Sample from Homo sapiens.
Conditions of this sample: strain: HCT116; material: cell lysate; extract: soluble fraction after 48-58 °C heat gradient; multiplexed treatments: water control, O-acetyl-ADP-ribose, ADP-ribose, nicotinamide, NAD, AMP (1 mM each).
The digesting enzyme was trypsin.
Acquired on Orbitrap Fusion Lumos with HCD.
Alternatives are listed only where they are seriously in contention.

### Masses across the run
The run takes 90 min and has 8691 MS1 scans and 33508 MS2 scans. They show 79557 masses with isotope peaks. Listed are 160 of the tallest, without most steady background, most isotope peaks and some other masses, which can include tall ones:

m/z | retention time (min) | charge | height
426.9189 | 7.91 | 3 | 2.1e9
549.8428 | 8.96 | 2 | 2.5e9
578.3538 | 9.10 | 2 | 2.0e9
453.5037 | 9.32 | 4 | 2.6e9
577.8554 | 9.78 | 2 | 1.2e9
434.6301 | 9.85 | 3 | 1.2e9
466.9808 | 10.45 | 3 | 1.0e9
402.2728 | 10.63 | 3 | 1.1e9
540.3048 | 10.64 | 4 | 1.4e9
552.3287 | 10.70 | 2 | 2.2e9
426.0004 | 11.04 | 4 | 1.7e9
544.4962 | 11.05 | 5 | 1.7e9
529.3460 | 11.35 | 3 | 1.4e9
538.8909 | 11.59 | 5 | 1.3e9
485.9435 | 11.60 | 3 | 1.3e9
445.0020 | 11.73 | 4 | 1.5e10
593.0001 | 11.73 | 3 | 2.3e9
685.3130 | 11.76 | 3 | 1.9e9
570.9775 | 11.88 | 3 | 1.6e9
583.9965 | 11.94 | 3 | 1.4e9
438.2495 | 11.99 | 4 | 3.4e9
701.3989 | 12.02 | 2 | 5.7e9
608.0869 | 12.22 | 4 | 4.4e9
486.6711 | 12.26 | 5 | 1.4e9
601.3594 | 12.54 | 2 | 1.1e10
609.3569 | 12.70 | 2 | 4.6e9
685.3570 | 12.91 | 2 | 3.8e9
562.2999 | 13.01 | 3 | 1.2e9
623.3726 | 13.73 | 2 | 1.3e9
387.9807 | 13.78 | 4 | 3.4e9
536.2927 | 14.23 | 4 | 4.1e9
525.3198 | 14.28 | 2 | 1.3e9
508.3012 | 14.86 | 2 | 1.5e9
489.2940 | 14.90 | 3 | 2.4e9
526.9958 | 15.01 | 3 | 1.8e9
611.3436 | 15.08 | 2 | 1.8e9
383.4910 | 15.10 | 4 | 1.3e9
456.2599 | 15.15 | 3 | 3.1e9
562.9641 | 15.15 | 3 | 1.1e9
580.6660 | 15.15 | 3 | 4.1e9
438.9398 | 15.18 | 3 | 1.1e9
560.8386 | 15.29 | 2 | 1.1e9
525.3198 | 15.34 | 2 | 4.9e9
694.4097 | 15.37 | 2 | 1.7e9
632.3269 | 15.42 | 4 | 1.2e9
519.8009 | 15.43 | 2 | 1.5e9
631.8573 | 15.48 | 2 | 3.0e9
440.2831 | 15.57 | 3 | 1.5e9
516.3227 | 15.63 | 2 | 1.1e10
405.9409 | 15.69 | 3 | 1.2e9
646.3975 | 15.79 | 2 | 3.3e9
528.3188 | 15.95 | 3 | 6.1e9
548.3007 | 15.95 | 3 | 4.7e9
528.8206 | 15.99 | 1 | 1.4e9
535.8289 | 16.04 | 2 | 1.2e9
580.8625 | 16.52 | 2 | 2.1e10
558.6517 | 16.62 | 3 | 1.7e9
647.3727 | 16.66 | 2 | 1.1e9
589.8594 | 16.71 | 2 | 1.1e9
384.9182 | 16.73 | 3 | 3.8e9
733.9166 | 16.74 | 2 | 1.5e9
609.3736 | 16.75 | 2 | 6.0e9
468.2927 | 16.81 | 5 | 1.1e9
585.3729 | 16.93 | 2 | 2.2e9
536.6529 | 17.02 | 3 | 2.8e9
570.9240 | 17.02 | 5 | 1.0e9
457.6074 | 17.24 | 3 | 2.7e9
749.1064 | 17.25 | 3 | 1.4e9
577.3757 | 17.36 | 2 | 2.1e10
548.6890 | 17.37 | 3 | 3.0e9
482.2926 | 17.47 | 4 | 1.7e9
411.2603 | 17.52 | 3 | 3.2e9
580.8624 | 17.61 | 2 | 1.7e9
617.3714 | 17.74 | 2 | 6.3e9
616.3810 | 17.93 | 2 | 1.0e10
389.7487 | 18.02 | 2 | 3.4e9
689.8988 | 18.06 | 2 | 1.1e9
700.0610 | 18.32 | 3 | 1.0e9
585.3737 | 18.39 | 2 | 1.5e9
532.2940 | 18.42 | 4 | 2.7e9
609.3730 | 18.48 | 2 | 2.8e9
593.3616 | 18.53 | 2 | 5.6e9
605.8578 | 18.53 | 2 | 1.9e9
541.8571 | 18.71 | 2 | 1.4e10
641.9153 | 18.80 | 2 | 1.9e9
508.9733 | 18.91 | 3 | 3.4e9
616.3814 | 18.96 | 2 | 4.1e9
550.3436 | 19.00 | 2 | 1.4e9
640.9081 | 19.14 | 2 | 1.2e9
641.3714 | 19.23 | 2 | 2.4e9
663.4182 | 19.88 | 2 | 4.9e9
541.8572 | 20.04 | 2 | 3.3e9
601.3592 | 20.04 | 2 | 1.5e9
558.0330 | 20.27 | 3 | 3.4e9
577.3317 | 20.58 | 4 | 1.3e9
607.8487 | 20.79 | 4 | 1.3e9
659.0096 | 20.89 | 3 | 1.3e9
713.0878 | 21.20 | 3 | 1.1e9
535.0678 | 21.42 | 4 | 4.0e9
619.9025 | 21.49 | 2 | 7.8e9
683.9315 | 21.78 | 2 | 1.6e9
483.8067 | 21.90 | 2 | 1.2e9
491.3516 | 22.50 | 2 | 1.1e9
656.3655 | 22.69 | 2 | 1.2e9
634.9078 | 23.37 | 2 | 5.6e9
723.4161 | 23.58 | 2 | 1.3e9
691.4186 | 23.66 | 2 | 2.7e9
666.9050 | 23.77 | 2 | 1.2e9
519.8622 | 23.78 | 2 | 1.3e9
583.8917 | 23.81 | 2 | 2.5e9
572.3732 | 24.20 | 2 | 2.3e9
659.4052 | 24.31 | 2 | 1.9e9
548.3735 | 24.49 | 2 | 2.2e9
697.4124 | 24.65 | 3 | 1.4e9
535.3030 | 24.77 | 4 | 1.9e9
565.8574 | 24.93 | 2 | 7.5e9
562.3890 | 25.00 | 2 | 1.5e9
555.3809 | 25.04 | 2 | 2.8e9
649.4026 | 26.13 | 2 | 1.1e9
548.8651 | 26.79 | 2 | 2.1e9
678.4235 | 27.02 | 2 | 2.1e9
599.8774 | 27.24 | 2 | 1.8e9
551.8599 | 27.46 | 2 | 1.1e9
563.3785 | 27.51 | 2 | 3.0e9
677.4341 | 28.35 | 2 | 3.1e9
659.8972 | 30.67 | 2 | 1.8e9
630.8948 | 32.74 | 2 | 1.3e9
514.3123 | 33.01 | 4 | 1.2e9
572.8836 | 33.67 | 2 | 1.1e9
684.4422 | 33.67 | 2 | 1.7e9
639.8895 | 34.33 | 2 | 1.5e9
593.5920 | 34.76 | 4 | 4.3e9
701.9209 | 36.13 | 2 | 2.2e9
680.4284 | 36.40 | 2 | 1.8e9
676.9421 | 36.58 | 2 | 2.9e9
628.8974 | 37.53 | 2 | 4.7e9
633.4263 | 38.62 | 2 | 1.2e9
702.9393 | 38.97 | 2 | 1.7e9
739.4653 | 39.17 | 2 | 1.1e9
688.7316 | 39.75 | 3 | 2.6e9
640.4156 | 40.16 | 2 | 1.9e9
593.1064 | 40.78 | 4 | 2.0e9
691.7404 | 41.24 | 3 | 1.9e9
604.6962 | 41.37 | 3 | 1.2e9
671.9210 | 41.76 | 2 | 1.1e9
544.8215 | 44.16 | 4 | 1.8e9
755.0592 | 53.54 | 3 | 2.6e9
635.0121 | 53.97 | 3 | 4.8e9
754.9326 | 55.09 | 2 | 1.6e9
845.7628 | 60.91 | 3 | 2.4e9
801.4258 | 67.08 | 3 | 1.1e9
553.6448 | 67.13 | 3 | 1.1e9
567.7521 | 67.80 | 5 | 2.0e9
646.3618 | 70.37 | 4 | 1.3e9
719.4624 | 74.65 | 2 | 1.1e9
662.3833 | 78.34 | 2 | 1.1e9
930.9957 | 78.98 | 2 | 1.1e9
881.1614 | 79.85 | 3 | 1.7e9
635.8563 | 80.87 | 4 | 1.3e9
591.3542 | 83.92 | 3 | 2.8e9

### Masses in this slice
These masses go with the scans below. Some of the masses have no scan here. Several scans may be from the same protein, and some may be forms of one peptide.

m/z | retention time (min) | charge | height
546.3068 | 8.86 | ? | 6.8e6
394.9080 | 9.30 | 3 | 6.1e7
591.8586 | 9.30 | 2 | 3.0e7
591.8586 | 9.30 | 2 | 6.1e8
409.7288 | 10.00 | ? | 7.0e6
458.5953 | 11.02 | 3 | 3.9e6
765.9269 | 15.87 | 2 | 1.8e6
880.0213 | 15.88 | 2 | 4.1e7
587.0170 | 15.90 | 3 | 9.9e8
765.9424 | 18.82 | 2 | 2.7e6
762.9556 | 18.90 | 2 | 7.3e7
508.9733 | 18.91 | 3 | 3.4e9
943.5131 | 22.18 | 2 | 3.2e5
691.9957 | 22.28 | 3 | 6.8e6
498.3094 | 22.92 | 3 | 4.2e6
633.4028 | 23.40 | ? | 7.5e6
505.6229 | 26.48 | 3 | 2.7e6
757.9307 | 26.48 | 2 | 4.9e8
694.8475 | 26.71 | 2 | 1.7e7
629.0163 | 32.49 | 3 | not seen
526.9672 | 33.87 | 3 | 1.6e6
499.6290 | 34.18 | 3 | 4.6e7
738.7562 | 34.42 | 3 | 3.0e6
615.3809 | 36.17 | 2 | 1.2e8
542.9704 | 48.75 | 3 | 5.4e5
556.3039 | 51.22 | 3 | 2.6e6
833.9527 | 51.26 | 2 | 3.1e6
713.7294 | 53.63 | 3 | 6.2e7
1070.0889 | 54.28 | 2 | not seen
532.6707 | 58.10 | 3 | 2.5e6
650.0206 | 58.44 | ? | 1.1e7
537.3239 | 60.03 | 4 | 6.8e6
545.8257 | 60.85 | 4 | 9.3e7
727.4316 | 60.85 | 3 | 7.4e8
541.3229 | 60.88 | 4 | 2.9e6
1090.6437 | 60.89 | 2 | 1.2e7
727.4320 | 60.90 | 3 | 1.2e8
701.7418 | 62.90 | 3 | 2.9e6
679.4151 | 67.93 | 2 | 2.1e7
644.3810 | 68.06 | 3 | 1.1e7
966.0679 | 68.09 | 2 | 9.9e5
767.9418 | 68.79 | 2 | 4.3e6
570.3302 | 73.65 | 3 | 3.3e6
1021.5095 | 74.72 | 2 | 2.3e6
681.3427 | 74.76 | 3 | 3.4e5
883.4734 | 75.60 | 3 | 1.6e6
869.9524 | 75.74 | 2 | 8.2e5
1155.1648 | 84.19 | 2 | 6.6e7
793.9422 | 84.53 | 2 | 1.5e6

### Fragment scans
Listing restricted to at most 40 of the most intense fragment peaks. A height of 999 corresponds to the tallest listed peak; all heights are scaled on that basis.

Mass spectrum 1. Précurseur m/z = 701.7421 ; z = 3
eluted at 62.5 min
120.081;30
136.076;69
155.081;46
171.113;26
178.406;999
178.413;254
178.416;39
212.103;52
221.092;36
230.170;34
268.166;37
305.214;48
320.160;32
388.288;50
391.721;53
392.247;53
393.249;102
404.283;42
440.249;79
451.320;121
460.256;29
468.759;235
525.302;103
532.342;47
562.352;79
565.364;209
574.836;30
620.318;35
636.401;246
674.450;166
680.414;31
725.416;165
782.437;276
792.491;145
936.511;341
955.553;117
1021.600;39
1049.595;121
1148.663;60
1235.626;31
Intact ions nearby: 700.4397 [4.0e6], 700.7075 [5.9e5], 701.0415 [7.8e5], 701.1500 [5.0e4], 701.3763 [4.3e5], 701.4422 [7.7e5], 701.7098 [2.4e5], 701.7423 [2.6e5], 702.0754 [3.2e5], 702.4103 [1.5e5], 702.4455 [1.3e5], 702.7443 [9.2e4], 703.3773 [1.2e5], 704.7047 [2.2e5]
Explained peaks:
ion	m/z
y1 +K[+304.2071]	451.320
y2 +N	565.364
y3 +A	636.401
y5 +GV	792.491
y6 +Y	955.553
b1 +[+304.2071]-V	404.283
b3 +SA	562.352
b4 +Y	725.416
b5 +G	782.437
b7 +PG	936.511
b8 +L	1049.595
b9 +V	1148.663
a8	1021.600
internal GP	155.081
internal GL	171.113
internal GPG	212.103
internal YG	221.092
internal PGL	268.166
internal VYG	320.160
imm. Y	136.076
tag ion	305.214
Best hit: [+304.2071]-VSAYGPGLVYGVANK[+304.2071], very high, 99%

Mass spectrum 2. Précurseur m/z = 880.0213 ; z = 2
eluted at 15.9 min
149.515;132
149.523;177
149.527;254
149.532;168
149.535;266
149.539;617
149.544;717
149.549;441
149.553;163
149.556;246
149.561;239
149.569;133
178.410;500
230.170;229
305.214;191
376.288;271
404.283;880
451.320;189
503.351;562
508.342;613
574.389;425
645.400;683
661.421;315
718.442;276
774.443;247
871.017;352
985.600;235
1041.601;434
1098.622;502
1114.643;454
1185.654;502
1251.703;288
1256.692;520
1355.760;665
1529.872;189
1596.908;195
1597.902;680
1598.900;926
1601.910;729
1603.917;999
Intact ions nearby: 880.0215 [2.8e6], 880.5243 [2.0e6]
Explained peaks:
ion	m/z
y1 +K[+304.2071]	451.320
y2 +G	508.342
y3 +H	645.400
y4 +E	774.443
y7 +PGL	1041.601
y8 +G	1098.622
y9 +S	1185.654
y10 +A	1256.692
y11 +V	1355.760
b1 +[+304.2071]-V	404.283
b2 +V	503.351
b3 +A	574.389
b4 +S	661.421
b5 +G	718.442
b8 +PGL	985.600
b9 +E	1114.643
b10 +H	1251.703
a1	376.288
prec-H2O++	871.017
tag ion	305.214
Best hit: [+304.2071]-VVASGPGLEHGK[+304.2071], very high, 99%

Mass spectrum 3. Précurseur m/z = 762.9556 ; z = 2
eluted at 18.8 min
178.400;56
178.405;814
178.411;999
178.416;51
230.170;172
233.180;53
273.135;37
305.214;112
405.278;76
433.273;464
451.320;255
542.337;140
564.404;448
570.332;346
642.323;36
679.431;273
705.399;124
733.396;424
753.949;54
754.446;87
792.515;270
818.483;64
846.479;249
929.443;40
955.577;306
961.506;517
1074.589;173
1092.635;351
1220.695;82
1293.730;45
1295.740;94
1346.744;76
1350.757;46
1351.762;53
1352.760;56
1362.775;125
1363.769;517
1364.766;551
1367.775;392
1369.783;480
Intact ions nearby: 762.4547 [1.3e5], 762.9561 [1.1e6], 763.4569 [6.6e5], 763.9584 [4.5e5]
Explained peaks:
ion	m/z
y1 +K[+304.2071]	451.320
y2 +L	564.404
y3 +D	679.431
y4 +I	792.515
y5 +Y	955.577
y6 +H	1092.635
b1 +[+304.2071]-Q	433.273
b2 +H	570.332
b3 +Y	733.396
b4 +I	846.479
b5 +D	961.506
b6 +L	1074.589
a1	405.278
a2	542.337
a3	705.399
a4	818.483
prec-H2O++	753.949
prec-NH3++	754.446
tag ion	305.214
Best hit: [+304.2071]-QHYIDLK[+304.2071], very high, 99%

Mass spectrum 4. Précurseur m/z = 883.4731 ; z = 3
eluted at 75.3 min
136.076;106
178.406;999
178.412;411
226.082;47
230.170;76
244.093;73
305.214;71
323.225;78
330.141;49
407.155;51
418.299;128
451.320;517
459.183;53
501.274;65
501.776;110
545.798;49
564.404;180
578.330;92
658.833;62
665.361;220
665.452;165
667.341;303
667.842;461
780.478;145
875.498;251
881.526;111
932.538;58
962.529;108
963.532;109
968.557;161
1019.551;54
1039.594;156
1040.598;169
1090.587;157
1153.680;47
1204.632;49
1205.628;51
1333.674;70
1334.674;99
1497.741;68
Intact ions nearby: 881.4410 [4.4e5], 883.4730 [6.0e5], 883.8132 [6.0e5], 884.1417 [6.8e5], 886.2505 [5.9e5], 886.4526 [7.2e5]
Explained peaks:
ion	m/z
y1 +K[+304.2071]	451.320
y2 +L	564.404
y3 +T	665.452
y4 +D	780.478
y5 +T	881.526
y6 +S	968.557
y7 +A	1039.594
b1 +[+304.2071]-I	418.299
b2 +C[+57.0215]	578.330
b3 +S	665.361
b5 +PL	875.498
b6 +S	962.529
b7 +G	1019.551
b8 +A	1090.587
b9 +N	1204.632
b10 +E	1333.674
internal NE-H2O	226.082
internal NE	244.093
internal SGAN	330.141
internal NEY	407.155
imm. Y	136.076
tag ion	305.214
b6 iso1	963.532
y7 iso1	1040.598
b9 iso1	1205.628
b10 iso1	1334.674
Best hit: [+304.2071]-IC[+57.0215]SPLSGANEYIASTDTLK[+304.2071], very high, 99%

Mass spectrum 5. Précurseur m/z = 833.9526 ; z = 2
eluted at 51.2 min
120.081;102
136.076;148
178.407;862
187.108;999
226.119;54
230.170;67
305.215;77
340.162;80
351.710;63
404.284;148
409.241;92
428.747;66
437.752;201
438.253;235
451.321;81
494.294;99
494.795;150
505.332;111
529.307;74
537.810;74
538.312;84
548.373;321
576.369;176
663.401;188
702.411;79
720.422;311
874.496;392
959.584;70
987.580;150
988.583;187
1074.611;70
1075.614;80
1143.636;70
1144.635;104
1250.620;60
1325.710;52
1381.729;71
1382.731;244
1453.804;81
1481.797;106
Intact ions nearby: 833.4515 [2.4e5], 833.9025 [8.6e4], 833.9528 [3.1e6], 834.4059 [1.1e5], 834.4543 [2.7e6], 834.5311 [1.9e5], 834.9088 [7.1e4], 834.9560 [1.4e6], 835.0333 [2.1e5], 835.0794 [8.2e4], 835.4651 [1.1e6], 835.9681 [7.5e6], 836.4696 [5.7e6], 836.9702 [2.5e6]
Explained peaks:
ion	m/z
y2 +PA	187.108
b1 +[+304.2071]-V	404.284
b2 +T	505.332
b3 +A	576.369
b4 +S	663.401
b5 +G	720.422
b7 +PG	874.496
b8 +L	987.580
b9 +S	1074.611
b12 +SYG	1381.729
b5-H2O	702.411
b10-H2O	1143.636
a3	548.373
a8	959.584
imm. Y	136.076
tag ion	305.215
b9 iso1	1075.614
Best hit: [+304.2071]-VTASGPGLSSYGVPA, very high, 99%

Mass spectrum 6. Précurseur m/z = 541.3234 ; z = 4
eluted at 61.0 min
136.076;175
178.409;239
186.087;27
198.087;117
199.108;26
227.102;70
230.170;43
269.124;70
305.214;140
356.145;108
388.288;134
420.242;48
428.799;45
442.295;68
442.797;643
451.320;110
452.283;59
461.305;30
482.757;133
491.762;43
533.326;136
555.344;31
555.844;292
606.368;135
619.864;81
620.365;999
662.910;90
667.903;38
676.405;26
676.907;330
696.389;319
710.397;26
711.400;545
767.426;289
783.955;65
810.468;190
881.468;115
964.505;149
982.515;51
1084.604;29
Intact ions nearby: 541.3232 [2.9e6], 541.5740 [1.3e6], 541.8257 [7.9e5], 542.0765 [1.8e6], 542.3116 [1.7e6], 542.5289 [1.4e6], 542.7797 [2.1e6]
Explained peaks:
ion	m/z
y1 +K[+304.2071]	451.320
y3 +D[-18.0106]Y	711.400
y4 +V	810.468
b1 +[+304.2071]-F	452.283
b2++ +K[+304.2071]	442.797
b4++ +PE	555.844
b5++ +E	620.365
b6++ +L	676.907
b6-H2O++	667.903
internal PE-CO	199.108
internal PE	227.102
internal PEE	356.145
imm. Y	136.076
tag ion	305.214
Best hit: [+304.2071]-FK[+304.2071]PEELVD[-18.0106]YK[+304.2071], moderate, 80%; else anything else, very low, 20%

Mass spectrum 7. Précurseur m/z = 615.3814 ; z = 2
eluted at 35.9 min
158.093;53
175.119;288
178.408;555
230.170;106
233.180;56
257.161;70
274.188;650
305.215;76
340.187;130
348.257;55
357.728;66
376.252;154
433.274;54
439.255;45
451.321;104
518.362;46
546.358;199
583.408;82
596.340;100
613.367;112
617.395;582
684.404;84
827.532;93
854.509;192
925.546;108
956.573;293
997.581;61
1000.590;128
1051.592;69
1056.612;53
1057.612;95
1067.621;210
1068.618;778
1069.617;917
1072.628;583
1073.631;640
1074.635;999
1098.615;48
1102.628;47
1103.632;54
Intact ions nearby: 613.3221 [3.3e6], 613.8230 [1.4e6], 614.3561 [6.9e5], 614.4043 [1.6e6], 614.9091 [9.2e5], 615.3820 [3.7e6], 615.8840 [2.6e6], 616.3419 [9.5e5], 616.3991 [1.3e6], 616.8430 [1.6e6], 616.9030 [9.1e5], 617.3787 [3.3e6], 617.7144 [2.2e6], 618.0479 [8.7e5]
Explained peaks:
ion	m/z
y1 +R	175.119
y2 +V	274.188
y5 +PLE	613.367
y6 +A	684.404
y8 +GL	854.509
b1 +[+304.2071]-A	376.252
b2 +G	433.274
b3 +L	546.358
b4 +A	617.395
b6 +PL	827.532
b7 +E	956.573
y1-NH3	158.093
y2-NH3	257.161
y5-NH3	596.340
a1	348.257
a3	518.362
internal PLE	340.187
internal PLEV	439.255
tag ion	305.215
Best hit: [+304.2071]-AGLAPLEVR, very high, 99%

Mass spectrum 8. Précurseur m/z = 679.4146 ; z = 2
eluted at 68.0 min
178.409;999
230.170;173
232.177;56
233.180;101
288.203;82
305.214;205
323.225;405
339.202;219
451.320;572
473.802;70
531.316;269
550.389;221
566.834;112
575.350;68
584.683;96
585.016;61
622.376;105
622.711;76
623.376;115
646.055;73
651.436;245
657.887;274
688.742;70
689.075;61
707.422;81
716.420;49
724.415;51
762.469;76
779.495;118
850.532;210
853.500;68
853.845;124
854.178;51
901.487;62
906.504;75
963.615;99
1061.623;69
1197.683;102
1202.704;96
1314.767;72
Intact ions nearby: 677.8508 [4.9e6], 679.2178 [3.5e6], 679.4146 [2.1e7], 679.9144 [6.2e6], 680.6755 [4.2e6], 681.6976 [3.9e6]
Explained peaks: nothing assigned
Best hit: not identified

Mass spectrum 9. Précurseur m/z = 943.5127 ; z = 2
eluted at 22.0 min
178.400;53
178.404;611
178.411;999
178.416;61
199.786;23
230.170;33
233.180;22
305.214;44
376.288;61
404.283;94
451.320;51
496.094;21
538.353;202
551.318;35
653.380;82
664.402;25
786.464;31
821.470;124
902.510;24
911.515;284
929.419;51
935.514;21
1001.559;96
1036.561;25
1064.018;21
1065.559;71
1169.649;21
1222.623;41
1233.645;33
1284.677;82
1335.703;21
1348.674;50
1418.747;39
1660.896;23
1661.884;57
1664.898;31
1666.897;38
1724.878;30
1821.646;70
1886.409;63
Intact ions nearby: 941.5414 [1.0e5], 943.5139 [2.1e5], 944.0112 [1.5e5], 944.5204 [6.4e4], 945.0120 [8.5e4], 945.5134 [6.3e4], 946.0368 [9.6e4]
Explained peaks:
ion	m/z
y1 +K[+304.2071]	451.320
y2 +S	538.353
y3 +D	653.380
y5 +PA	821.470
y6 +N	935.514
y7 +T	1036.561
y9 +GE	1222.623
y10 +L	1335.703
b1 +[+304.2071]-V	404.283
b2 +M[+15.9949]	551.318
b3 +L	664.402
b7	1065.559
b9 +PA	1233.645
b10 +D	1348.674
y11-CH4SO	1418.747
b5-CH4SO	786.464
b7-CH4SO	1001.559
b9-CH4SO	1169.649
b10-CH4SO	1284.677
a1	376.288
prec-CH4SO++	911.515
tag ion	305.214
Best hit: [+304.2071]-VM[+15.9949]LGETNPADSK[+304.2071], very high, 99%

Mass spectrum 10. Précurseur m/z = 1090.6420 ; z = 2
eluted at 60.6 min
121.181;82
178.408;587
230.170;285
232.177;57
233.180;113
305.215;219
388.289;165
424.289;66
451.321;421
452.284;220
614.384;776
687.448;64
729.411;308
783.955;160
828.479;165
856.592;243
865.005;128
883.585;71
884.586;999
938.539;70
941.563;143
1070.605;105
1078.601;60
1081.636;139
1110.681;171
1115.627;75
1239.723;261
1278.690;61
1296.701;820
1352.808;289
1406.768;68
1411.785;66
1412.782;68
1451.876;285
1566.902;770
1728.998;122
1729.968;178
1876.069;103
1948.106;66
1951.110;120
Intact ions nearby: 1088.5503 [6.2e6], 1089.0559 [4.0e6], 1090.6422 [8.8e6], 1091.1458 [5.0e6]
Explained peaks:
ion	m/z
y1 +K[+304.2071]	451.321
y2 +Y	614.384
y3 +D	729.411
y4 +V	828.479
y5 +L	941.563
y6 +E	1070.605
y8 +PE	1296.701
y9 +K[+304.2071]	1728.998
y9++	865.005
b1 +[+304.2071]-F	452.284
b2 +K[+304.2071]	884.586
b4 +PE	1110.681
b5 +E	1239.723
b6 +L	1352.808
b7 +V	1451.876
b8 +D	1566.902
b8++	783.955
b9 +Y	1729.968
y8-H2O	1278.690
a1	424.289
a2	856.592
prec-H2O++	1081.636
tag ion	305.215
Best hit: [+304.2071]-FK[+304.2071]PEELVDYK[+304.2071], very high, 99%

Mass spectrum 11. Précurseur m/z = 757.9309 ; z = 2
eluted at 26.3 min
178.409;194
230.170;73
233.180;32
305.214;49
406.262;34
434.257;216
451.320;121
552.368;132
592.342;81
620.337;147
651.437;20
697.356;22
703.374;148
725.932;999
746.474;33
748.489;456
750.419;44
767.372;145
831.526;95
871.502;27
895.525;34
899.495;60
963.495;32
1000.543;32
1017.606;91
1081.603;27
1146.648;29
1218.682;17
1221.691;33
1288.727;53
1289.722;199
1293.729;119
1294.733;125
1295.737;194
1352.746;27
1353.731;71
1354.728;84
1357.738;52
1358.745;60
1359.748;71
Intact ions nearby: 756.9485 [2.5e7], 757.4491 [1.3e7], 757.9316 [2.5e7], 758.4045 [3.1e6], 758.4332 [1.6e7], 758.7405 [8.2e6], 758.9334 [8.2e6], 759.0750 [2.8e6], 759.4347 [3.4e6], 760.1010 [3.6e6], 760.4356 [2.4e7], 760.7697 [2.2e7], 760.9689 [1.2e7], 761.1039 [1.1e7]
Explained peaks:
ion	m/z
y1 +K[+304.2071]	451.320
y2 +T	552.368
y3 +V	651.437
y4 +P	748.489
y5 +M[+15.9949]	895.525
y6 +W	1081.603
b1 +[+304.2071]-E	434.257
b2 +W	620.337
b3 +M[+15.9949]	767.372
b5 +PV	963.495
y5-CH4SO	831.526
y6-CH4SO	1017.606
b3-CH4SO	703.374
b5-CH4SO	899.495
b6-CH4SO	1000.543
a1	406.262
a2	592.342
prec-CH4SO++	725.932
tag ion	305.214
Best hit: [+304.2071]-EWM[+15.9949]PVTK[+304.2071], very high, 99%

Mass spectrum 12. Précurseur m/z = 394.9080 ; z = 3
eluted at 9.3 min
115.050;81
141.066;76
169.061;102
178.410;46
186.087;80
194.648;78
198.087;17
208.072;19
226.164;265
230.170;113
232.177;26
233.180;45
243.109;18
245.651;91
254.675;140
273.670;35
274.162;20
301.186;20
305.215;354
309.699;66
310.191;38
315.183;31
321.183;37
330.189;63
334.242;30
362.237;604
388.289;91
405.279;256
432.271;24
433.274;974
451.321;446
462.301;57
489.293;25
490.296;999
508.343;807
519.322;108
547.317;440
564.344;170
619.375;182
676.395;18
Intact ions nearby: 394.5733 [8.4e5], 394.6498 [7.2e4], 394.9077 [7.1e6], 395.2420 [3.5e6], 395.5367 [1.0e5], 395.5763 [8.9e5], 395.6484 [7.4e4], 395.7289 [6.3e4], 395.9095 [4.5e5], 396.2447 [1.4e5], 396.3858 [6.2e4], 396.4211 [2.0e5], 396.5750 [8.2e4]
Explained peaks:
ion	m/z
y1 +K[+304.2071]	451.321
y1++	226.164
y2 +G	508.343
y2++	254.675
b1 +[+304.2071]-G	362.237
b2 +A	433.274
b3 +G	490.296
b4 +G	547.317
y3-NH3	619.375
y3-NH3++	310.191
y4-NH3	676.395
a1	334.242
a2	405.279
a3	462.301
a4	519.322
internal GG	115.050
internal GQ	186.087
internal GGQ	243.109
tag ion	305.215
Best hit: [+304.2071]-GAGGQGK[+304.2071], high, 95%

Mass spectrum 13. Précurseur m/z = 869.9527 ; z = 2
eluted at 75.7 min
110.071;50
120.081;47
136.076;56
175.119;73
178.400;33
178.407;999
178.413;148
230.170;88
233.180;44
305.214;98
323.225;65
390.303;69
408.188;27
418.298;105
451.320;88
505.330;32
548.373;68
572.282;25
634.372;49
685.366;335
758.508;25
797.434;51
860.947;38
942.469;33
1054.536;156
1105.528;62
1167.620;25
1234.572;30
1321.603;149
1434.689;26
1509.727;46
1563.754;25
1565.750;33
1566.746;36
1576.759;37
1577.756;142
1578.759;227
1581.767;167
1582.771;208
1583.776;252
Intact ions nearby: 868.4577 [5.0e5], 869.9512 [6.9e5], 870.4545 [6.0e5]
Explained peaks:
ion	m/z
y1 +R	175.119
y4 +FYS	572.282
y5 +I	685.366
y8 +AAD	942.469
y9 +Y	1105.528
y10 +E	1234.572
y11 +S	1321.603
b1 +[+304.2071]-I	418.298
b2 +S	505.330
b3 +E	634.372
b4 +Y	797.434
b7 +AAD	1054.536
b8 +I	1167.620
y3-NH3	408.188
a1	390.303
prec-H2O++	860.947
imm. F	120.081
imm. Y	136.076
tag ion	305.214
Best hit: [+304.2071]-ISEYAADIFYSR, very high, 99%

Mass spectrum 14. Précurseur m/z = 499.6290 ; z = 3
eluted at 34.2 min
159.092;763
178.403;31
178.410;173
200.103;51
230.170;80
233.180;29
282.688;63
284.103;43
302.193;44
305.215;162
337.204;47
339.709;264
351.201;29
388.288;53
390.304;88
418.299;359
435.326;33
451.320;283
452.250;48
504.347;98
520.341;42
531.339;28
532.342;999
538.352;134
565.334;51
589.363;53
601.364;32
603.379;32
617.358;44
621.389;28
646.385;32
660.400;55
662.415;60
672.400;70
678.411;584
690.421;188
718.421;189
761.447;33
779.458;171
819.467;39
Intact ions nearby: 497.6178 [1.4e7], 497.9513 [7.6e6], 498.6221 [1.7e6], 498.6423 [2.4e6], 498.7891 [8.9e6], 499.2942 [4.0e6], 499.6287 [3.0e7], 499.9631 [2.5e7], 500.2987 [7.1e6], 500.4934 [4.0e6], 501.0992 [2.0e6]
Explained peaks:
ion	m/z
y1 +K[+304.2071]	451.320
y2 +S	538.352
y3 +T[-18.0106]	621.389
y4 +G	678.411
y4++	339.709
y5 +T	779.458
b1 +[+304.2071]-L	418.299
b2 +N	532.342
b3 +W	718.421
b4 +T	819.467
y2-H2O	520.341
y3-H2O	603.379
y3-H2O++	302.193
y4-H2O	660.400
y5-H2O	761.447
a1	390.304
a2	504.347
a3	690.421
imm. W	159.092
tag ion	305.215
Best hit: [+304.2071]-LNWTGT[-18.0106]SK[+304.2071], high, 85%; else anything else, very low, 15%

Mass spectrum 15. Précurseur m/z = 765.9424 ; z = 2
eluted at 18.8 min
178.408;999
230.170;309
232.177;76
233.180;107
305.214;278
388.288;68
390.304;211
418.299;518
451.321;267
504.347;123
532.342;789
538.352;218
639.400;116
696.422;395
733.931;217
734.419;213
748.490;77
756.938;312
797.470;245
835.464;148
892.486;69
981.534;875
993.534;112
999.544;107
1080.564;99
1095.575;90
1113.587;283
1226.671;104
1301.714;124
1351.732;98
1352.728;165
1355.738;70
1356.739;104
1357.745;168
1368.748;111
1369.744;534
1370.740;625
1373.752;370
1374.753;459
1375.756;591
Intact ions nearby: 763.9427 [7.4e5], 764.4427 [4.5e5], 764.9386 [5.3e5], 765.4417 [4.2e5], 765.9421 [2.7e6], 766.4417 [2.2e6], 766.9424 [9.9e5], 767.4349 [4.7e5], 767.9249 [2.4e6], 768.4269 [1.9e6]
Against scan 14, this peptide measures about 34.01 Da heavier. Recurring here: that scan's b1, b2, y1 and y2.
Explained peaks:
ion	m/z
y1 +K[+304.2071]	451.321
y2 +S	538.352
y3 +T	639.400
y4 +G	696.422
y5 +T	797.470
y6 +W[+15.9949]	999.544
y7 +N	1113.587
b1 +[+304.2071]-L	418.299
b2 +N	532.342
b3 +W[+15.9949]	734.419
b4 +T	835.464
b5 +G	892.486
b6 +T	993.534
b7 +S	1080.564
y6-H2O	981.534
y7-H2O	1095.575
a1	390.304
a2	504.347
prec-H2O++	756.938
tag ion	305.214
Best hit: [+304.2071]-LNW[+15.9949]TGTSK[+304.2071], high, 90%

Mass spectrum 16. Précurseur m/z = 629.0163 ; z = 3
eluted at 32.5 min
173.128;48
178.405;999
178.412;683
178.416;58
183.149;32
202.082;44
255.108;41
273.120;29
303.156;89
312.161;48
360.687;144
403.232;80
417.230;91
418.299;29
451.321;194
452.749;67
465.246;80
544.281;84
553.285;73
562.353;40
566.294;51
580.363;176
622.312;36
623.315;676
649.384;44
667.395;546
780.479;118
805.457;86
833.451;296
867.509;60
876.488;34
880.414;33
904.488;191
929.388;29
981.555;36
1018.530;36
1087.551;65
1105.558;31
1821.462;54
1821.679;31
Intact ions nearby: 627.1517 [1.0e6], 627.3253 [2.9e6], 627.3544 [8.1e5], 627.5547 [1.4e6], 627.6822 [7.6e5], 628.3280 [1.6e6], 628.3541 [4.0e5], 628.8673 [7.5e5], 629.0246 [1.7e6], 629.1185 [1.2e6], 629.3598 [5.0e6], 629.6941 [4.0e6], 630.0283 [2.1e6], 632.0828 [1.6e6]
Explained peaks:
ion	m/z
y1 +K[+304.2071]	451.321
y2 +E	580.363
y3 +S	667.395
y4 +L	780.479
y5 +S	867.509
y6 +N	981.555
b1 +[+304.2071]-C[+57.0215]	465.246
b2 +T	566.294
b3 +G	623.315
b5 +PL	833.451
b6 +A	904.488
b7 +N	1018.530
b8 +S	1105.558
y2-H2O	562.353
y3-H2O	649.384
b8-H2O	1087.551
a5	805.457
a6	876.488
internal NS	202.082
internal ANS-H2O	255.108
internal ANS	273.120
Best hit: [+304.2071]-C[+57.0215]TGPLANSLSEK[+304.2071], very high, 99%

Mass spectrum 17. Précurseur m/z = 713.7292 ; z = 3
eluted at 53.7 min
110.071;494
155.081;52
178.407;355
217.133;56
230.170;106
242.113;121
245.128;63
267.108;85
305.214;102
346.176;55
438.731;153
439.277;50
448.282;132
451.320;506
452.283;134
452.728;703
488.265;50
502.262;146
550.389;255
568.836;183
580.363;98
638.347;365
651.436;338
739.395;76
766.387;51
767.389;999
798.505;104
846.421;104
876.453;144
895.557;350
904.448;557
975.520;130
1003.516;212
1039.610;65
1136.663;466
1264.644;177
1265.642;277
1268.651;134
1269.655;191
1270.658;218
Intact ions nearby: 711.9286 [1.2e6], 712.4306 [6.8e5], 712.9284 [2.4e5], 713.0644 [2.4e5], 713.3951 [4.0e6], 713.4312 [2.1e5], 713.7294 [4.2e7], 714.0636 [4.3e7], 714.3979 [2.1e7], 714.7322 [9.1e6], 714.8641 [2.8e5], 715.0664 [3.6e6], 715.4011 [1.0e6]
Explained peaks:
ion	m/z
y1 +K[+304.2071]	451.320
y2 +V	550.389
y3 +T	651.436
y4 +F	798.505
y5 +P	895.557
y5++	448.282
y7 +GS	1039.610
y8 +P	1136.663
y8++	568.836
b1 +[+304.2071]-F	452.283
b3 +AD	638.347
b4 +E	767.389
b5 +H	904.448
b5++	452.728
b6 +V	1003.516
b6++	502.262
y5-H2O++	439.277
a4	739.395
a5	876.453
a6	975.520
internal PG	155.081
internal PF-CO	217.133
internal PGS	242.113
internal PF	245.128
internal EH	267.108
internal PFT	346.176
imm. H	110.071
tag ion	305.214
Best hit: [+304.2071]-FADEHVPGSPFTVK[+304.2071], very high, 99%

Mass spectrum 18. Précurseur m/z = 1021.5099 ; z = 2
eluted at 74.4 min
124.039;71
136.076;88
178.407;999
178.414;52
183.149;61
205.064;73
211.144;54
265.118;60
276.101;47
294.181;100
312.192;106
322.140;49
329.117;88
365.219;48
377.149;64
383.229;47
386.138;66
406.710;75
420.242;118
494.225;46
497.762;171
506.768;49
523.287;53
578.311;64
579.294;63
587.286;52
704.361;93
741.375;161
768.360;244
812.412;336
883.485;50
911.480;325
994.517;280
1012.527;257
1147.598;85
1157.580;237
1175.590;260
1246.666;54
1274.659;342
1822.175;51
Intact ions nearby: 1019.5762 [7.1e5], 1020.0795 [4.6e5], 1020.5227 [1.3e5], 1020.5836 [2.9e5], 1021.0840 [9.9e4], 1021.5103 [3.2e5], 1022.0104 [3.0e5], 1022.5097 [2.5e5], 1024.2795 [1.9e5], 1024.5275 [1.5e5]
Explained peaks:
ion	m/z
y2 +M[+15.9949]Y	329.117
y3 +G	386.138
y7	768.360
b1 +[+304.2071]-D	420.242
b3 +GT	578.311
b4 +Y	741.375
b5 +A	812.412
b6 +V	911.480
b7 +T	1012.527
b8 +Y	1175.590
b9 +V	1274.659
y2-CH4SO	265.118
y3-CH4SO	322.140
y5-CH4SO	494.225
y7-CH4SO	704.361
b7-H2O	994.517
b8-H2O	1157.580
a6	883.485
a8	1147.598
a9	1246.666
internal PL-CO	183.149
internal GM[+15.9949]	205.064
internal PL	211.144
internal AGM[+15.9949]	276.101
internal PLT-H2O	294.181
internal PLT	312.192
internal TAGM[+15.9949]	377.149
internal PLTA	383.229
internal PLTAGM[+15.9949]	587.286
imm. Y	136.076
Best hit: [+304.2071]-DGTYAVTYVPLTAGM[+15.9949]Y, very high, 99%

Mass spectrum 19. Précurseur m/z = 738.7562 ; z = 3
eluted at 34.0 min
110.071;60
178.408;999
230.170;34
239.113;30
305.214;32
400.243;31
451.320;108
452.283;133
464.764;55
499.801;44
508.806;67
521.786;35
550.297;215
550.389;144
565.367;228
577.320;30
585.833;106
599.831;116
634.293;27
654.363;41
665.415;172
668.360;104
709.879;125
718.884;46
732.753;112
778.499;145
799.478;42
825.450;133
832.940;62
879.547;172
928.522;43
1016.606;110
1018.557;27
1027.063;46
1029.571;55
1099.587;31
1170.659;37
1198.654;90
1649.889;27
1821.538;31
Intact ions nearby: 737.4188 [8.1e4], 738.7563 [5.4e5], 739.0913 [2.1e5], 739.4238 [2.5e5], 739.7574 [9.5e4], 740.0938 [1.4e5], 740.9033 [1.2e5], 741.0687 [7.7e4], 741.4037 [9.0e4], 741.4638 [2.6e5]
Explained peaks:
ion	m/z
y1 +K[+304.2071]	451.320
y2 +V	550.389
y3 +D	665.415
y4 +I	778.499
y5 +T	879.547
y6 +H	1016.606
y6++	508.806
y12	1649.889
y12++	825.450
b1 +[+304.2071]-F	452.283
b2 +I	565.367
b4 +PH	799.478
b4++	400.243
b5 +E	928.522
b5++	464.764
b6++ +N	521.786
b7 +G	1099.587
b7++	550.297
b8 +V	1198.654
b8++	599.831
b9++ +H	668.360
b10++ +T	718.884
b12++ +ID	832.940
y6-H2O++	499.801
b10-H2O++	709.879
a8	1170.659
prec-H2O+++	732.753
internal HT	239.113
internal PHENGV	634.293
imm. H	110.071
tag ion	305.214
Best hit: [+304.2071]-FIPHENGVHTIDVK[+304.2071], very high, 99%

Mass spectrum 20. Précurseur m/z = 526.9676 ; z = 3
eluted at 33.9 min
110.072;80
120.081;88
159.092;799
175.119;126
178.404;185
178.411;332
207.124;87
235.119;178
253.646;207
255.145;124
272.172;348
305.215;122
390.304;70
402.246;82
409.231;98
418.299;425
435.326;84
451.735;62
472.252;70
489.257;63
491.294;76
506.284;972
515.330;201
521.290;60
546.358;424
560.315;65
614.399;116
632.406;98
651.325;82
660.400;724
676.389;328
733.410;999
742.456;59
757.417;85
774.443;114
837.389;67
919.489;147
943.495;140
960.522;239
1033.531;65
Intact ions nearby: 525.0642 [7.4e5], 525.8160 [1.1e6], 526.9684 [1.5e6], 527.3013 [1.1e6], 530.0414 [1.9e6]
Explained peaks:
ion	m/z
y1 +R	175.119
y2 +P	272.172
y3 +H	409.231
y4 +P	506.284
y4++	253.646
y6 +GL	676.389
y7 +G	733.410
y8 +W	919.489
y9 +N	1033.531
b1 +[+304.2071]-L	418.299
b2 +Q	546.358
b3 +N	660.400
b6 +WGG	960.522
y2-NH3	255.145
y4-NH3	489.257
y8-NH3++	451.735
b6-NH3	943.495
a1	390.304
a3	632.406
prec-NH3+++	521.290
internal PH-CO	207.124
internal PH	235.119
imm. H	110.072
imm. W	159.092
tag ion	305.215
Best hit: [+304.2071]-LQNWGGLPHPR, very high, 99%

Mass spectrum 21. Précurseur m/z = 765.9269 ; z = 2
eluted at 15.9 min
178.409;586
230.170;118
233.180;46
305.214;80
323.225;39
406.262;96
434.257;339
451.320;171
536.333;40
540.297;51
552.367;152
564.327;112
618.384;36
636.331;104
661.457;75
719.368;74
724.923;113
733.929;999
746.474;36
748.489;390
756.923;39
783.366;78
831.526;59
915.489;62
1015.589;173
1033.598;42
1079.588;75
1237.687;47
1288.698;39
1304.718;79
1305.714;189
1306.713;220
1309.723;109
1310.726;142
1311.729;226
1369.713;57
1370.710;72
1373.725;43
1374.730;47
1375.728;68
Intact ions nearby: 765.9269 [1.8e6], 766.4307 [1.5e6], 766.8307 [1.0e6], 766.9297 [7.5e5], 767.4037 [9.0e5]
Compared with scan 11, the neutral mass is about 15.99 Da heavier. Shared peaks include that scan's b1, y1, y2 and y4. Shifted by that mass: that scan's b2 to 636.331, b3 to 783.366.
Explained peaks:
ion	m/z
y1 +K[+304.2071]	451.320
y2 +T	552.367
y4 +PV	748.489
b1 +[+304.2071]-E	434.257
b2 +W[+15.9949]	636.331
b3 +M[+15.9949]	783.366
y5-CH4SO	831.526
y6-CH4SO	1033.598
y6-H2O	1079.588
y6-H2O++	540.297
b3-CH4SO	719.368
b5-CH4SO	915.489
a1	406.262
prec-CH4SO++	733.929
prec-H2O++	756.923
tag ion	305.214
Best hit: [+304.2071]-EW[+15.9949]M[+15.9949]PVTK[+304.2071], high, 90%

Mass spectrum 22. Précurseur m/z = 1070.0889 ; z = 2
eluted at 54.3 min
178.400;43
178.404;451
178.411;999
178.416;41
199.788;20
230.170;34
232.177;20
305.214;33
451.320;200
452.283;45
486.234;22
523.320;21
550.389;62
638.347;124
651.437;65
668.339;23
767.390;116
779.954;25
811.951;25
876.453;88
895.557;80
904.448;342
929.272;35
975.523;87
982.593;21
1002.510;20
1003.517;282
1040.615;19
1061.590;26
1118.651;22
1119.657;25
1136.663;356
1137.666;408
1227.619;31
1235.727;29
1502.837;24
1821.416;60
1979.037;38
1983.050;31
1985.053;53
Same neutral mass as scan 17, in a different charge state. Recurring here: that scan's b4, b5, b6, y1, y2, y3, y5 and y8.
Explained peaks:
ion	m/z
y1 +K[+304.2071]	451.320
y2 +V	550.389
y3 +T	651.437
y5 +PF	895.557
y6 +S	982.593
y8 +PG	1136.663
y9 +V	1235.727
b1 +[+304.2071]-F	452.283
b2 +A	523.320
b3 +D	638.347
b4 +E	767.390
b5 +H	904.448
b6 +V	1003.517
y8-H2O	1118.651
a5	876.453
a6	975.523
internal PGSPF	486.234
tag ion	305.214
y8-H2O iso1	1119.657
y8 iso1	1137.666
Best hit: [+304.2071]-FADEHVPGSPFTVK[+304.2071], very high, 99%

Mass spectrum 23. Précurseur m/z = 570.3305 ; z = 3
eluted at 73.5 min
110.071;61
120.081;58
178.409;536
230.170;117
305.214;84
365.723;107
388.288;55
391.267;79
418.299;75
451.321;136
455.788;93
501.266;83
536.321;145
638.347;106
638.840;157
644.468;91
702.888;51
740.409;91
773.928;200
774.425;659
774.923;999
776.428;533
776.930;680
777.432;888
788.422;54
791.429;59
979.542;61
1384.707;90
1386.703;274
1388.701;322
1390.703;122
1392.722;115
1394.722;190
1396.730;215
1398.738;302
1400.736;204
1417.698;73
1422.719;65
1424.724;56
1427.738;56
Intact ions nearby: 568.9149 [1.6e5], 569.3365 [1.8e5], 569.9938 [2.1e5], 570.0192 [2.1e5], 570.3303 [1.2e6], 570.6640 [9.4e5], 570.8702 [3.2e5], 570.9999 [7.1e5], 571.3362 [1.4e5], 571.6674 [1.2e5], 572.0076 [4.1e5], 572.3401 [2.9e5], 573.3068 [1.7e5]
Explained peaks: nothing assigned
Best hit: no peptide assigned

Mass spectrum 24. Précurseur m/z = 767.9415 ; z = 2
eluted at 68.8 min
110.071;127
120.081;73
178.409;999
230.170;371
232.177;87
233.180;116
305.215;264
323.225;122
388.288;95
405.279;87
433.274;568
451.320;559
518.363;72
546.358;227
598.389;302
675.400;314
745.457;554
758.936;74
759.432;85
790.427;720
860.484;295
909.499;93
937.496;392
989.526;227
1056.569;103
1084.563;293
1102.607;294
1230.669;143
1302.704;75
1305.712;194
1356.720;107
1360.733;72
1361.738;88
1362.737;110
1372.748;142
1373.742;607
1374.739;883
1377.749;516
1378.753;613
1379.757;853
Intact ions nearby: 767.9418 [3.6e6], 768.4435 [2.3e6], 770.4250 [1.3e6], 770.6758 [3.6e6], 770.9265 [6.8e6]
Explained peaks:
ion	m/z
y1 +K[+304.2071]	451.320
y2 +F	598.389
y3 +F	745.457
y4 +D	860.484
y5 +E	989.526
y6 +L	1102.607
b1 +[+304.2071]-Q	433.274
b2 +L	546.358
b3 +E	675.400
b4 +D	790.427
b5 +F	937.496
b6 +F	1084.563
a1	405.279
a2	518.363
a5	909.499
a6	1056.569
prec-H2O++	758.936
prec-NH3++	759.432
imm. F	120.081
tag ion	305.215
Best hit: [+304.2071]-QLEDFFK[+304.2071], very high, 99%

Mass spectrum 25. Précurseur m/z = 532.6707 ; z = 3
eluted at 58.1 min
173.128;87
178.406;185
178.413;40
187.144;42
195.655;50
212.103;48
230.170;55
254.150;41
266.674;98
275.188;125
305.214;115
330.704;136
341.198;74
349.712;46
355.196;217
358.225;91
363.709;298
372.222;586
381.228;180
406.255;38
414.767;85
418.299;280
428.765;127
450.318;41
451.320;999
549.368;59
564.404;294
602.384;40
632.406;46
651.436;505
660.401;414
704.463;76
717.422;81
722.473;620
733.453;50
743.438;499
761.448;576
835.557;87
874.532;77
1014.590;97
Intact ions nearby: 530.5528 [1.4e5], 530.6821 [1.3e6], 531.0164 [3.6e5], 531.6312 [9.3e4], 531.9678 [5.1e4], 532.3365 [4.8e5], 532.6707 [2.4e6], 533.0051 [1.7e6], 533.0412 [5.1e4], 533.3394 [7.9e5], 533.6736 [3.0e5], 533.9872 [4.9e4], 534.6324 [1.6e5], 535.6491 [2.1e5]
Explained peaks:
ion	m/z
y1 +K[+304.2071]	451.320
y2 +L	564.404
y3 +S	651.436
y4 +A	722.473
y5 +I	835.557
b1 +[+304.2071]-L	418.299
b3 +NQ	660.401
b4 +T	761.448
b5 +I	874.532
y4-H2O	704.463
b4-H2O	743.438
b7-H2O	1014.590
a3	632.406
a4	733.453
tag ion	305.214
Best hit: [+304.2071]-LNQTIASLK[+304.2071], very high, 99%

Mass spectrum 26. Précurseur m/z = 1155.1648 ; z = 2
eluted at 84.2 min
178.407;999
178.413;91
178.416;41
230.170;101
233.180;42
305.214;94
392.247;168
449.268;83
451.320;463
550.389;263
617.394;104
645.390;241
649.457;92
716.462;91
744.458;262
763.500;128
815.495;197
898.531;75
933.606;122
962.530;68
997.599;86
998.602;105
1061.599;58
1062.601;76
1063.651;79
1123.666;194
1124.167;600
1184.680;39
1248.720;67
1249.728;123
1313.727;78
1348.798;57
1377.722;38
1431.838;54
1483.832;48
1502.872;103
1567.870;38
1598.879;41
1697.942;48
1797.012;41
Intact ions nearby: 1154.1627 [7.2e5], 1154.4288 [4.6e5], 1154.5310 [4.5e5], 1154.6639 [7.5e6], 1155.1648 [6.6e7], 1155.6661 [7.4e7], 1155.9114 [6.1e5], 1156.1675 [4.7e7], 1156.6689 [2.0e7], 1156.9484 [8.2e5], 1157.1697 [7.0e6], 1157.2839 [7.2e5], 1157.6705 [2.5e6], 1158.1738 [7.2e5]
Explained peaks:
ion	m/z
y1 +K[+304.2071]	451.320
y2 +V	550.389
y3 +V	649.457
y4 +N	763.500
y6 +GL	933.606
y8 +WE	1248.720
b1 +[+304.2071]-S	392.247
b2 +G	449.268
b4 +PV	645.390
b5 +V	744.458
b6 +A	815.495
b7 +M[+15.9949]	962.530
b8 +V	1061.599
b7-CH4SO	898.531
b8-CH4SO	997.599
a4	617.394
a5	716.462
tag ion	305.214
b8-CH4SO iso1	998.602
b8 iso1	1062.601
Best hit: [+304.2071]-SGPVVAM[+15.9949]VWEGLNVVK[+304.2071], very high, 99%

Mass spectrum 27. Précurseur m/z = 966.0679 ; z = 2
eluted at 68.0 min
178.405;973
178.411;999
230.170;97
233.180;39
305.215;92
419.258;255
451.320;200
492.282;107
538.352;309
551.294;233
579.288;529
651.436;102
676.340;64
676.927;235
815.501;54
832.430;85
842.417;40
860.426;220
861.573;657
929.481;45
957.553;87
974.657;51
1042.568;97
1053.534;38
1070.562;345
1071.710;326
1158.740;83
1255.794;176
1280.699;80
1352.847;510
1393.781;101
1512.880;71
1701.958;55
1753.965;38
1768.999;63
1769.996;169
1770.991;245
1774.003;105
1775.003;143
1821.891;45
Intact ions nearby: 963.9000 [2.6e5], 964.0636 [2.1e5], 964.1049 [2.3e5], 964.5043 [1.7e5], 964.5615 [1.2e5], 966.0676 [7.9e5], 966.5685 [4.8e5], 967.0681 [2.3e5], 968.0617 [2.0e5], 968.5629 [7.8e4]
Explained peaks:
ion	m/z
y1 +K[+304.2071]	451.320
y2 +S	538.352
y3 +I	651.436
y5 +PL	861.573
y6 +L	974.657
y7 +P	1071.710
y8 +S	1158.740
y9 +P	1255.794
y10 +P	1352.847
y10++	676.927
y11 +C[+57.0215]	1512.880
b1 +[+304.2071]-N	419.258
b2 +C[+57.0215]	579.288
b3 +P	676.340
b5 +PS	860.426
b7 +PL	1070.562
b9 +PL	1280.699
b10 +I	1393.781
b5-H2O	842.417
b7-NH3	1053.534
a2	551.294
a5	832.430
a7	1042.568
prec-NH3++	957.553
internal PPSPL	492.282
tag ion	305.215
Best hit: [+304.2071]-NC[+57.0215]PPSPLPLISK[+304.2071], very high, 99%

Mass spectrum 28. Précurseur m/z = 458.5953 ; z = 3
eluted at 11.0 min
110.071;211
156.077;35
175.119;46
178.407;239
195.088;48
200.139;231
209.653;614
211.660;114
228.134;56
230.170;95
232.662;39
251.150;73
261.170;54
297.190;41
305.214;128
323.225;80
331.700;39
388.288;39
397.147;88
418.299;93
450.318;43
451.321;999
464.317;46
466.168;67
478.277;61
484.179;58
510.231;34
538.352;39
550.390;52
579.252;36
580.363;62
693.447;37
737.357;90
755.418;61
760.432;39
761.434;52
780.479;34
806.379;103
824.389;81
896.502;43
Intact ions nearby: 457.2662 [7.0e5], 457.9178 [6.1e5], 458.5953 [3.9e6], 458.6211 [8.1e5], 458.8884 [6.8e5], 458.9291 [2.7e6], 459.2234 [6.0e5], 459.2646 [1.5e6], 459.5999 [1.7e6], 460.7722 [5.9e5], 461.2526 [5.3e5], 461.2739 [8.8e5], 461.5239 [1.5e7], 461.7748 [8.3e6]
Explained peaks:
ion	m/z
y1 +K[+304.2071]	451.321
y2 +V	550.390
y6	896.502
b2 +NI	228.134
b4 +IH	478.277
b7 +GSD	737.357
b8 +S	824.389
b8-H2O	806.379
a2	200.139
internal HG	195.088
internal IH	251.150
internal HGSD	397.147
imm. H	110.071
tag ion	305.214
Best hit: NIIHGSDSVK[+304.2071], very high, 99%

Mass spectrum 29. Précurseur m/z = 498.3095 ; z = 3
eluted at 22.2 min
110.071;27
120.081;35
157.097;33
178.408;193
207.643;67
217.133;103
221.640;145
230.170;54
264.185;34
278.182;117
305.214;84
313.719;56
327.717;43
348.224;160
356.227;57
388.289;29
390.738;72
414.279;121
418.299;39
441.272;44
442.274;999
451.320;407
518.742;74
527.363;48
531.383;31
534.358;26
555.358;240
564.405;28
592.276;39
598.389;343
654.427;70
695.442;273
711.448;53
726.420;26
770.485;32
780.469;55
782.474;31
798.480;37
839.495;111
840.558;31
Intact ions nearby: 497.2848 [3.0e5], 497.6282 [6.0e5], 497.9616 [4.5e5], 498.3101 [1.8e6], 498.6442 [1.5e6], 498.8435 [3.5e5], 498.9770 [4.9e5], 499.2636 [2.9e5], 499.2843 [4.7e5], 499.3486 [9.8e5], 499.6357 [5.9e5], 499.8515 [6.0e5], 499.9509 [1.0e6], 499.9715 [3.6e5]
Explained peaks:
ion	m/z
y1 +K[+304.2071]	451.320
y2 +F	598.389
y3 +P	695.442
y3++	348.224
y4 +S	782.474
y5 +G	839.495
b1 +[+304.2071]-H	442.274
b1++	221.640
b2 +I	555.358
b2++	278.182
b3 +V	654.427
b3++	327.717
b4 +G	711.448
b4++	356.227
b5 +S	798.480
b5-H2O	780.469
b5-H2O++	390.738
a1	414.279
a2	527.363
a5	770.485
internal VG	157.097
imm. H	110.071
imm. F	120.081
tag ion	305.214
Best hit: [+304.2071]-HIVGSPFK[+304.2071], very high, 99%

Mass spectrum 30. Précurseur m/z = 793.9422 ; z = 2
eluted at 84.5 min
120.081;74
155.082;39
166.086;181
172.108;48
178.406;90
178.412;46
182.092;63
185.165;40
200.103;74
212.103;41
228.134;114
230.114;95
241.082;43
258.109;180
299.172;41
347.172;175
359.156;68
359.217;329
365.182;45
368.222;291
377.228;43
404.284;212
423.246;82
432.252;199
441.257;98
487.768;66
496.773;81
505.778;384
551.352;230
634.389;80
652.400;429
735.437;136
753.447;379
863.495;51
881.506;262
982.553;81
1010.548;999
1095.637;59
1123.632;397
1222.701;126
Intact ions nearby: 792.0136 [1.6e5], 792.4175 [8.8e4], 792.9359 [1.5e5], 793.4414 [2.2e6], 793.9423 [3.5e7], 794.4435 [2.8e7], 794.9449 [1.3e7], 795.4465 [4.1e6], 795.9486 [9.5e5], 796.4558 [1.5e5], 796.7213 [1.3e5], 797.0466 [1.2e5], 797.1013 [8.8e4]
Explained peaks:
ion	m/z
y1 +F	166.086
y3 +QA	365.182
b1 +[+304.2071]-V	404.284
b2 +F	551.352
b3 +T	652.400
b4 +T	753.447
b5 +Q	881.506
b6 +E	1010.548
b7 +L	1123.632
b8 +V	1222.701
y3-H2O	347.172
b3-H2O	634.389
b4-H2O	735.437
b5-H2O	863.495
a6	982.553
a7	1095.637
internal QA-CO	172.108
internal QA	200.103
internal TQ-H2O	212.103
internal VQ	228.134
internal TQ	230.114
internal QE	258.109
internal VQA	299.172
internal TQE	359.156
imm. F	120.081
Best hit: [+304.2071]-VFTTQELVQAF, very high, 99%

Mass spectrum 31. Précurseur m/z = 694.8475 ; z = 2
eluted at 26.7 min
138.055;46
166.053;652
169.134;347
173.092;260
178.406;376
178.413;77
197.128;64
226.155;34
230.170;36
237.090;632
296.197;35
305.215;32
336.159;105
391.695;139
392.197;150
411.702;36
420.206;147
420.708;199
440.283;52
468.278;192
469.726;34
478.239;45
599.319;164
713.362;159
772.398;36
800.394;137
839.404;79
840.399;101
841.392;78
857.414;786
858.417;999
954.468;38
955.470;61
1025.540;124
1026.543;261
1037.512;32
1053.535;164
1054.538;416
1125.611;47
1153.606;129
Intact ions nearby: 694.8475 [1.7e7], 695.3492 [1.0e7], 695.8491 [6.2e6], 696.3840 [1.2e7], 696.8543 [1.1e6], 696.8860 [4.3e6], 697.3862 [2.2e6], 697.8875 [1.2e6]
Explained peaks:
ion	m/z
y1 +M[+15.9949]	166.053
y2 +A	237.090
y3 +V	336.159
b1 +[+304.2071]-Y	468.278
b2 +M	599.319
b3 +N	713.362
b4 +S	800.394
b5 +G	857.414
b6 +P	954.468
b7 +V	1053.535
y2-CH4SO	173.092
b5-H2O	839.404
a1	440.283
a4	772.398
a7	1025.540
internal PV-CO	169.134
internal PV	197.128
internal PVV	296.197
tag ion	305.215
Best hit: [+304.2071]-YMNSGPVVAM[+15.9949], very high, 99%

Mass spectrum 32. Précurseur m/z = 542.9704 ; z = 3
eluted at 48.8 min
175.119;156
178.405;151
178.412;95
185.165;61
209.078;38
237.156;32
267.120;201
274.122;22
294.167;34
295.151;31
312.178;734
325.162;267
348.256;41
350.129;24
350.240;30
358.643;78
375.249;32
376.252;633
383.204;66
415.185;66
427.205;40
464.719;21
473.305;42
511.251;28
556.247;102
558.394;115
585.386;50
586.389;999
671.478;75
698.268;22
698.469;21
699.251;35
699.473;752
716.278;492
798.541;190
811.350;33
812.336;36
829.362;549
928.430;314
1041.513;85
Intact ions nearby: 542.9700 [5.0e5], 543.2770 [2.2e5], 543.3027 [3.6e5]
Explained peaks:
ion	m/z
y1 +R	175.119
y2 +H	312.178
y3 +D	427.205
y4 +E	556.247
y5 +C[+57.0215]	716.278
y5++	358.643
y6 +L	829.362
y6++	415.185
y7 +V	928.430
y7++	464.719
y8 +L	1041.513
b1 +[+304.2071]-A	376.252
b2 +P	473.305
b3 +L	586.389
b4 +L	699.473
b5 +V	798.541
y2-H2O	294.167
y2-NH3	295.151
y5-H2O	698.268
y5-NH3	699.251
y5-NH3++	350.129
y6-H2O	811.350
y6-NH3	812.336
a1	348.256
a3	558.394
a4	671.478
internal LC[+57.0215]	274.122
Best hit: [+304.2071]-APLLVLC[+57.0215]EDHR, very high, 99%

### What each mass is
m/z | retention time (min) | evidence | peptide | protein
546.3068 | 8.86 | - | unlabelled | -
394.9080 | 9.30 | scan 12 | [+304.2071]-GAGGQGK[+304.2071] | FLNB (or a close relative)
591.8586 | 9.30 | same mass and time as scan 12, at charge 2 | [+304.2071]-GAGGQGK[+304.2071] | FLNB (or a close relative)
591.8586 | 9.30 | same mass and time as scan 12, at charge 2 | [+304.2071]-GAGGQGK[+304.2071] | FLNB (or a close relative)
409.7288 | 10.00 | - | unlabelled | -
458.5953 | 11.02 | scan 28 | NIIHGSDSVK[+304.2071] | NME2 (or a close relative)
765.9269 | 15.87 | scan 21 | [+304.2071]-EW[+15.9949]M[+15.9949]PVTK[+304.2071] | RPS2
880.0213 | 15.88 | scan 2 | [+304.2071]-VVASGPGLEHGK[+304.2071] | FLNB
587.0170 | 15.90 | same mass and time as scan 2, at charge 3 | [+304.2071]-VVASGPGLEHGK[+304.2071] | FLNB
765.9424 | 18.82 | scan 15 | [+304.2071]-LNW[+15.9949]TGTSK[+304.2071] | AHSA1
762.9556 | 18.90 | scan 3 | [+304.2071]-QHYIDLK[+304.2071] | NME2 (or a close relative)
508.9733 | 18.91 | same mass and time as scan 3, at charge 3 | [+304.2071]-QHYIDLK[+304.2071] | NME2 (or a close relative)
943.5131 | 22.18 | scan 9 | [+304.2071]-VM[+15.9949]LGETNPADSK[+304.2071] | NME2 (or a close relative)
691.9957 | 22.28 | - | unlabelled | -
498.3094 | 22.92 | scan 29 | [+304.2071]-HIVGSPFK[+304.2071] | FLNB (or a close relative)
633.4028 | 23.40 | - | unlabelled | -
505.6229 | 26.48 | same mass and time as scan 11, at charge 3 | [+304.2071]-EWM[+15.9949]PVTK[+304.2071] | RPS2
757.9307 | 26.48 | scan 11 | [+304.2071]-EWM[+15.9949]PVTK[+304.2071] | RPS2
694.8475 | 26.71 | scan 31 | [+304.2071]-YMNSGPVVAM[+15.9949] | NME2 (or a close relative)
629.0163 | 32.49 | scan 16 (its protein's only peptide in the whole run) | [+304.2071]-C[+57.0215]TGPLANSLSEK[+304.2071] | CBLB (rests on one peptide)
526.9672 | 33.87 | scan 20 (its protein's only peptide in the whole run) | [+304.2071]-LQNWGGLPHPR | ALKBH6 (rests on one peptide)
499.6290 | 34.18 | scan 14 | [+304.2071]-LNWTGT[-18.0106]SK[+304.2071] | AHSA1
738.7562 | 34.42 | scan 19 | [+304.2071]-FIPHENGVHTIDVK[+304.2071] | FLNB
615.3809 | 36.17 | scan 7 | [+304.2071]-AGLAPLEVR | FLNB
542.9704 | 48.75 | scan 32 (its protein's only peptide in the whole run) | [+304.2071]-APLLVLC[+57.0215]EDHR | EHMT1 (rests on one peptide)
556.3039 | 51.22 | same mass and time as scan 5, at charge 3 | [+304.2071]-VTASGPGLSSYGVPA | FLNB
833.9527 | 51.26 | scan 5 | [+304.2071]-VTASGPGLSSYGVPA | FLNB
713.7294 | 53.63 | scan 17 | [+304.2071]-FADEHVPGSPFTVK[+304.2071] | FLNB
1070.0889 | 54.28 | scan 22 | [+304.2071]-FADEHVPGSPFTVK[+304.2071] | FLNB
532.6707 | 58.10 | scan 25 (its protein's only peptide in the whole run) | [+304.2071]-LNQTIASLK[+304.2071] | TRIM4 (rests on one peptide)
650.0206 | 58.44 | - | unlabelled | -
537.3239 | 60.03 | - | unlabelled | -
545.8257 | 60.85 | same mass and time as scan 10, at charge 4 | [+304.2071]-FK[+304.2071]PEELVDYK[+304.2071] | NME2 (or a close relative)
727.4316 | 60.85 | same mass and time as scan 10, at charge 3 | [+304.2071]-FK[+304.2071]PEELVDYK[+304.2071] | NME2 (or a close relative)
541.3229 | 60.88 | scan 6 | [+304.2071]-FK[+304.2071]PEELVD[-18.0106]YK[+304.2071] (uncertain) | NME2 (or a close relative), if the peptide is right
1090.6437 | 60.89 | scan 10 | [+304.2071]-FK[+304.2071]PEELVDYK[+304.2071] | NME2 (or a close relative)
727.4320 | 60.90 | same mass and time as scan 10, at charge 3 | [+304.2071]-FK[+304.2071]PEELVDYK[+304.2071] | NME2 (or a close relative)
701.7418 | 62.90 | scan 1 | [+304.2071]-VSAYGPGLVYGVANK[+304.2071] | FLNB
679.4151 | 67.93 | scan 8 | unlabelled | -
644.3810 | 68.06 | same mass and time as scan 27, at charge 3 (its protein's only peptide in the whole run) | [+304.2071]-NC[+57.0215]PPSPLPLISK[+304.2071] | MAP7D3 (rests on one peptide)
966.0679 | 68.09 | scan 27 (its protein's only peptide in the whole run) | [+304.2071]-NC[+57.0215]PPSPLPLISK[+304.2071] | MAP7D3 (rests on one peptide)
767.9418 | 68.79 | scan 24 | [+304.2071]-QLEDFFK[+304.2071] | RPS6KC1
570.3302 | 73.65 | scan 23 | unlabelled | -
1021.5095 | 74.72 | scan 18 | [+304.2071]-DGTYAVTYVPLTAGM[+15.9949]Y | FLNB
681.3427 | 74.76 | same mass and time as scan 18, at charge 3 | [+304.2071]-DGTYAVTYVPLTAGM[+15.9949]Y | FLNB
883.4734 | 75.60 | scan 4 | [+304.2071]-IC[+57.0215]SPLSGANEYIASTDTLK[+304.2071] | RPS6KC1
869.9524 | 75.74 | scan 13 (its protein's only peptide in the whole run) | [+304.2071]-ISEYAADIFYSR | USP48 (rests on one peptide)
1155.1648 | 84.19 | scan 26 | [+304.2071]-SGPVVAM[+15.9949]VWEGLNVVK[+304.2071] | NME2 (or a close relative)
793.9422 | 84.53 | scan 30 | [+304.2071]-VFTTQELVQAF | AHSA1

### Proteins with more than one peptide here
- Scans 1, 2, 5, 7, 12, 17, 18, 19, 22 and 29: 9 peptides of Filamin-B (FLNB, O75369). These scans cover residues 970-976, 1136-1147, 1187-1202, 1450-1458, 1520-1534, 1824-1838, 2075-2088, 2347-2360 and 2461-2468 of its 2602 residues. 2 of the peptides could also come from a close relative.
- Scans 3, 9, 10, 26, 28 and 31: 6 peptides of Nucleoside diphosphate kinase B (NME2, P22392). These scans cover residues 50-56, 67-85, 89-100, 115-124 and 134-143 of its 152 residues. Each could also come from a close relative. Scan 6 may belong here too.
- Scans 4 and 24: 2 peptides of Ribosomal protein S6 kinase delta-1 (RPS6KC1, Q96S38). These scans cover residues 120-126 and 821-839 of its 1066 residues.
- Scans 14, 15 and 30: 2 peptides of Activator of 90 kDa heat shock protein ATPase homolog 1 (AHSA1, O95433). These scans cover residues 87-94 and 225-235 of its 338 residues.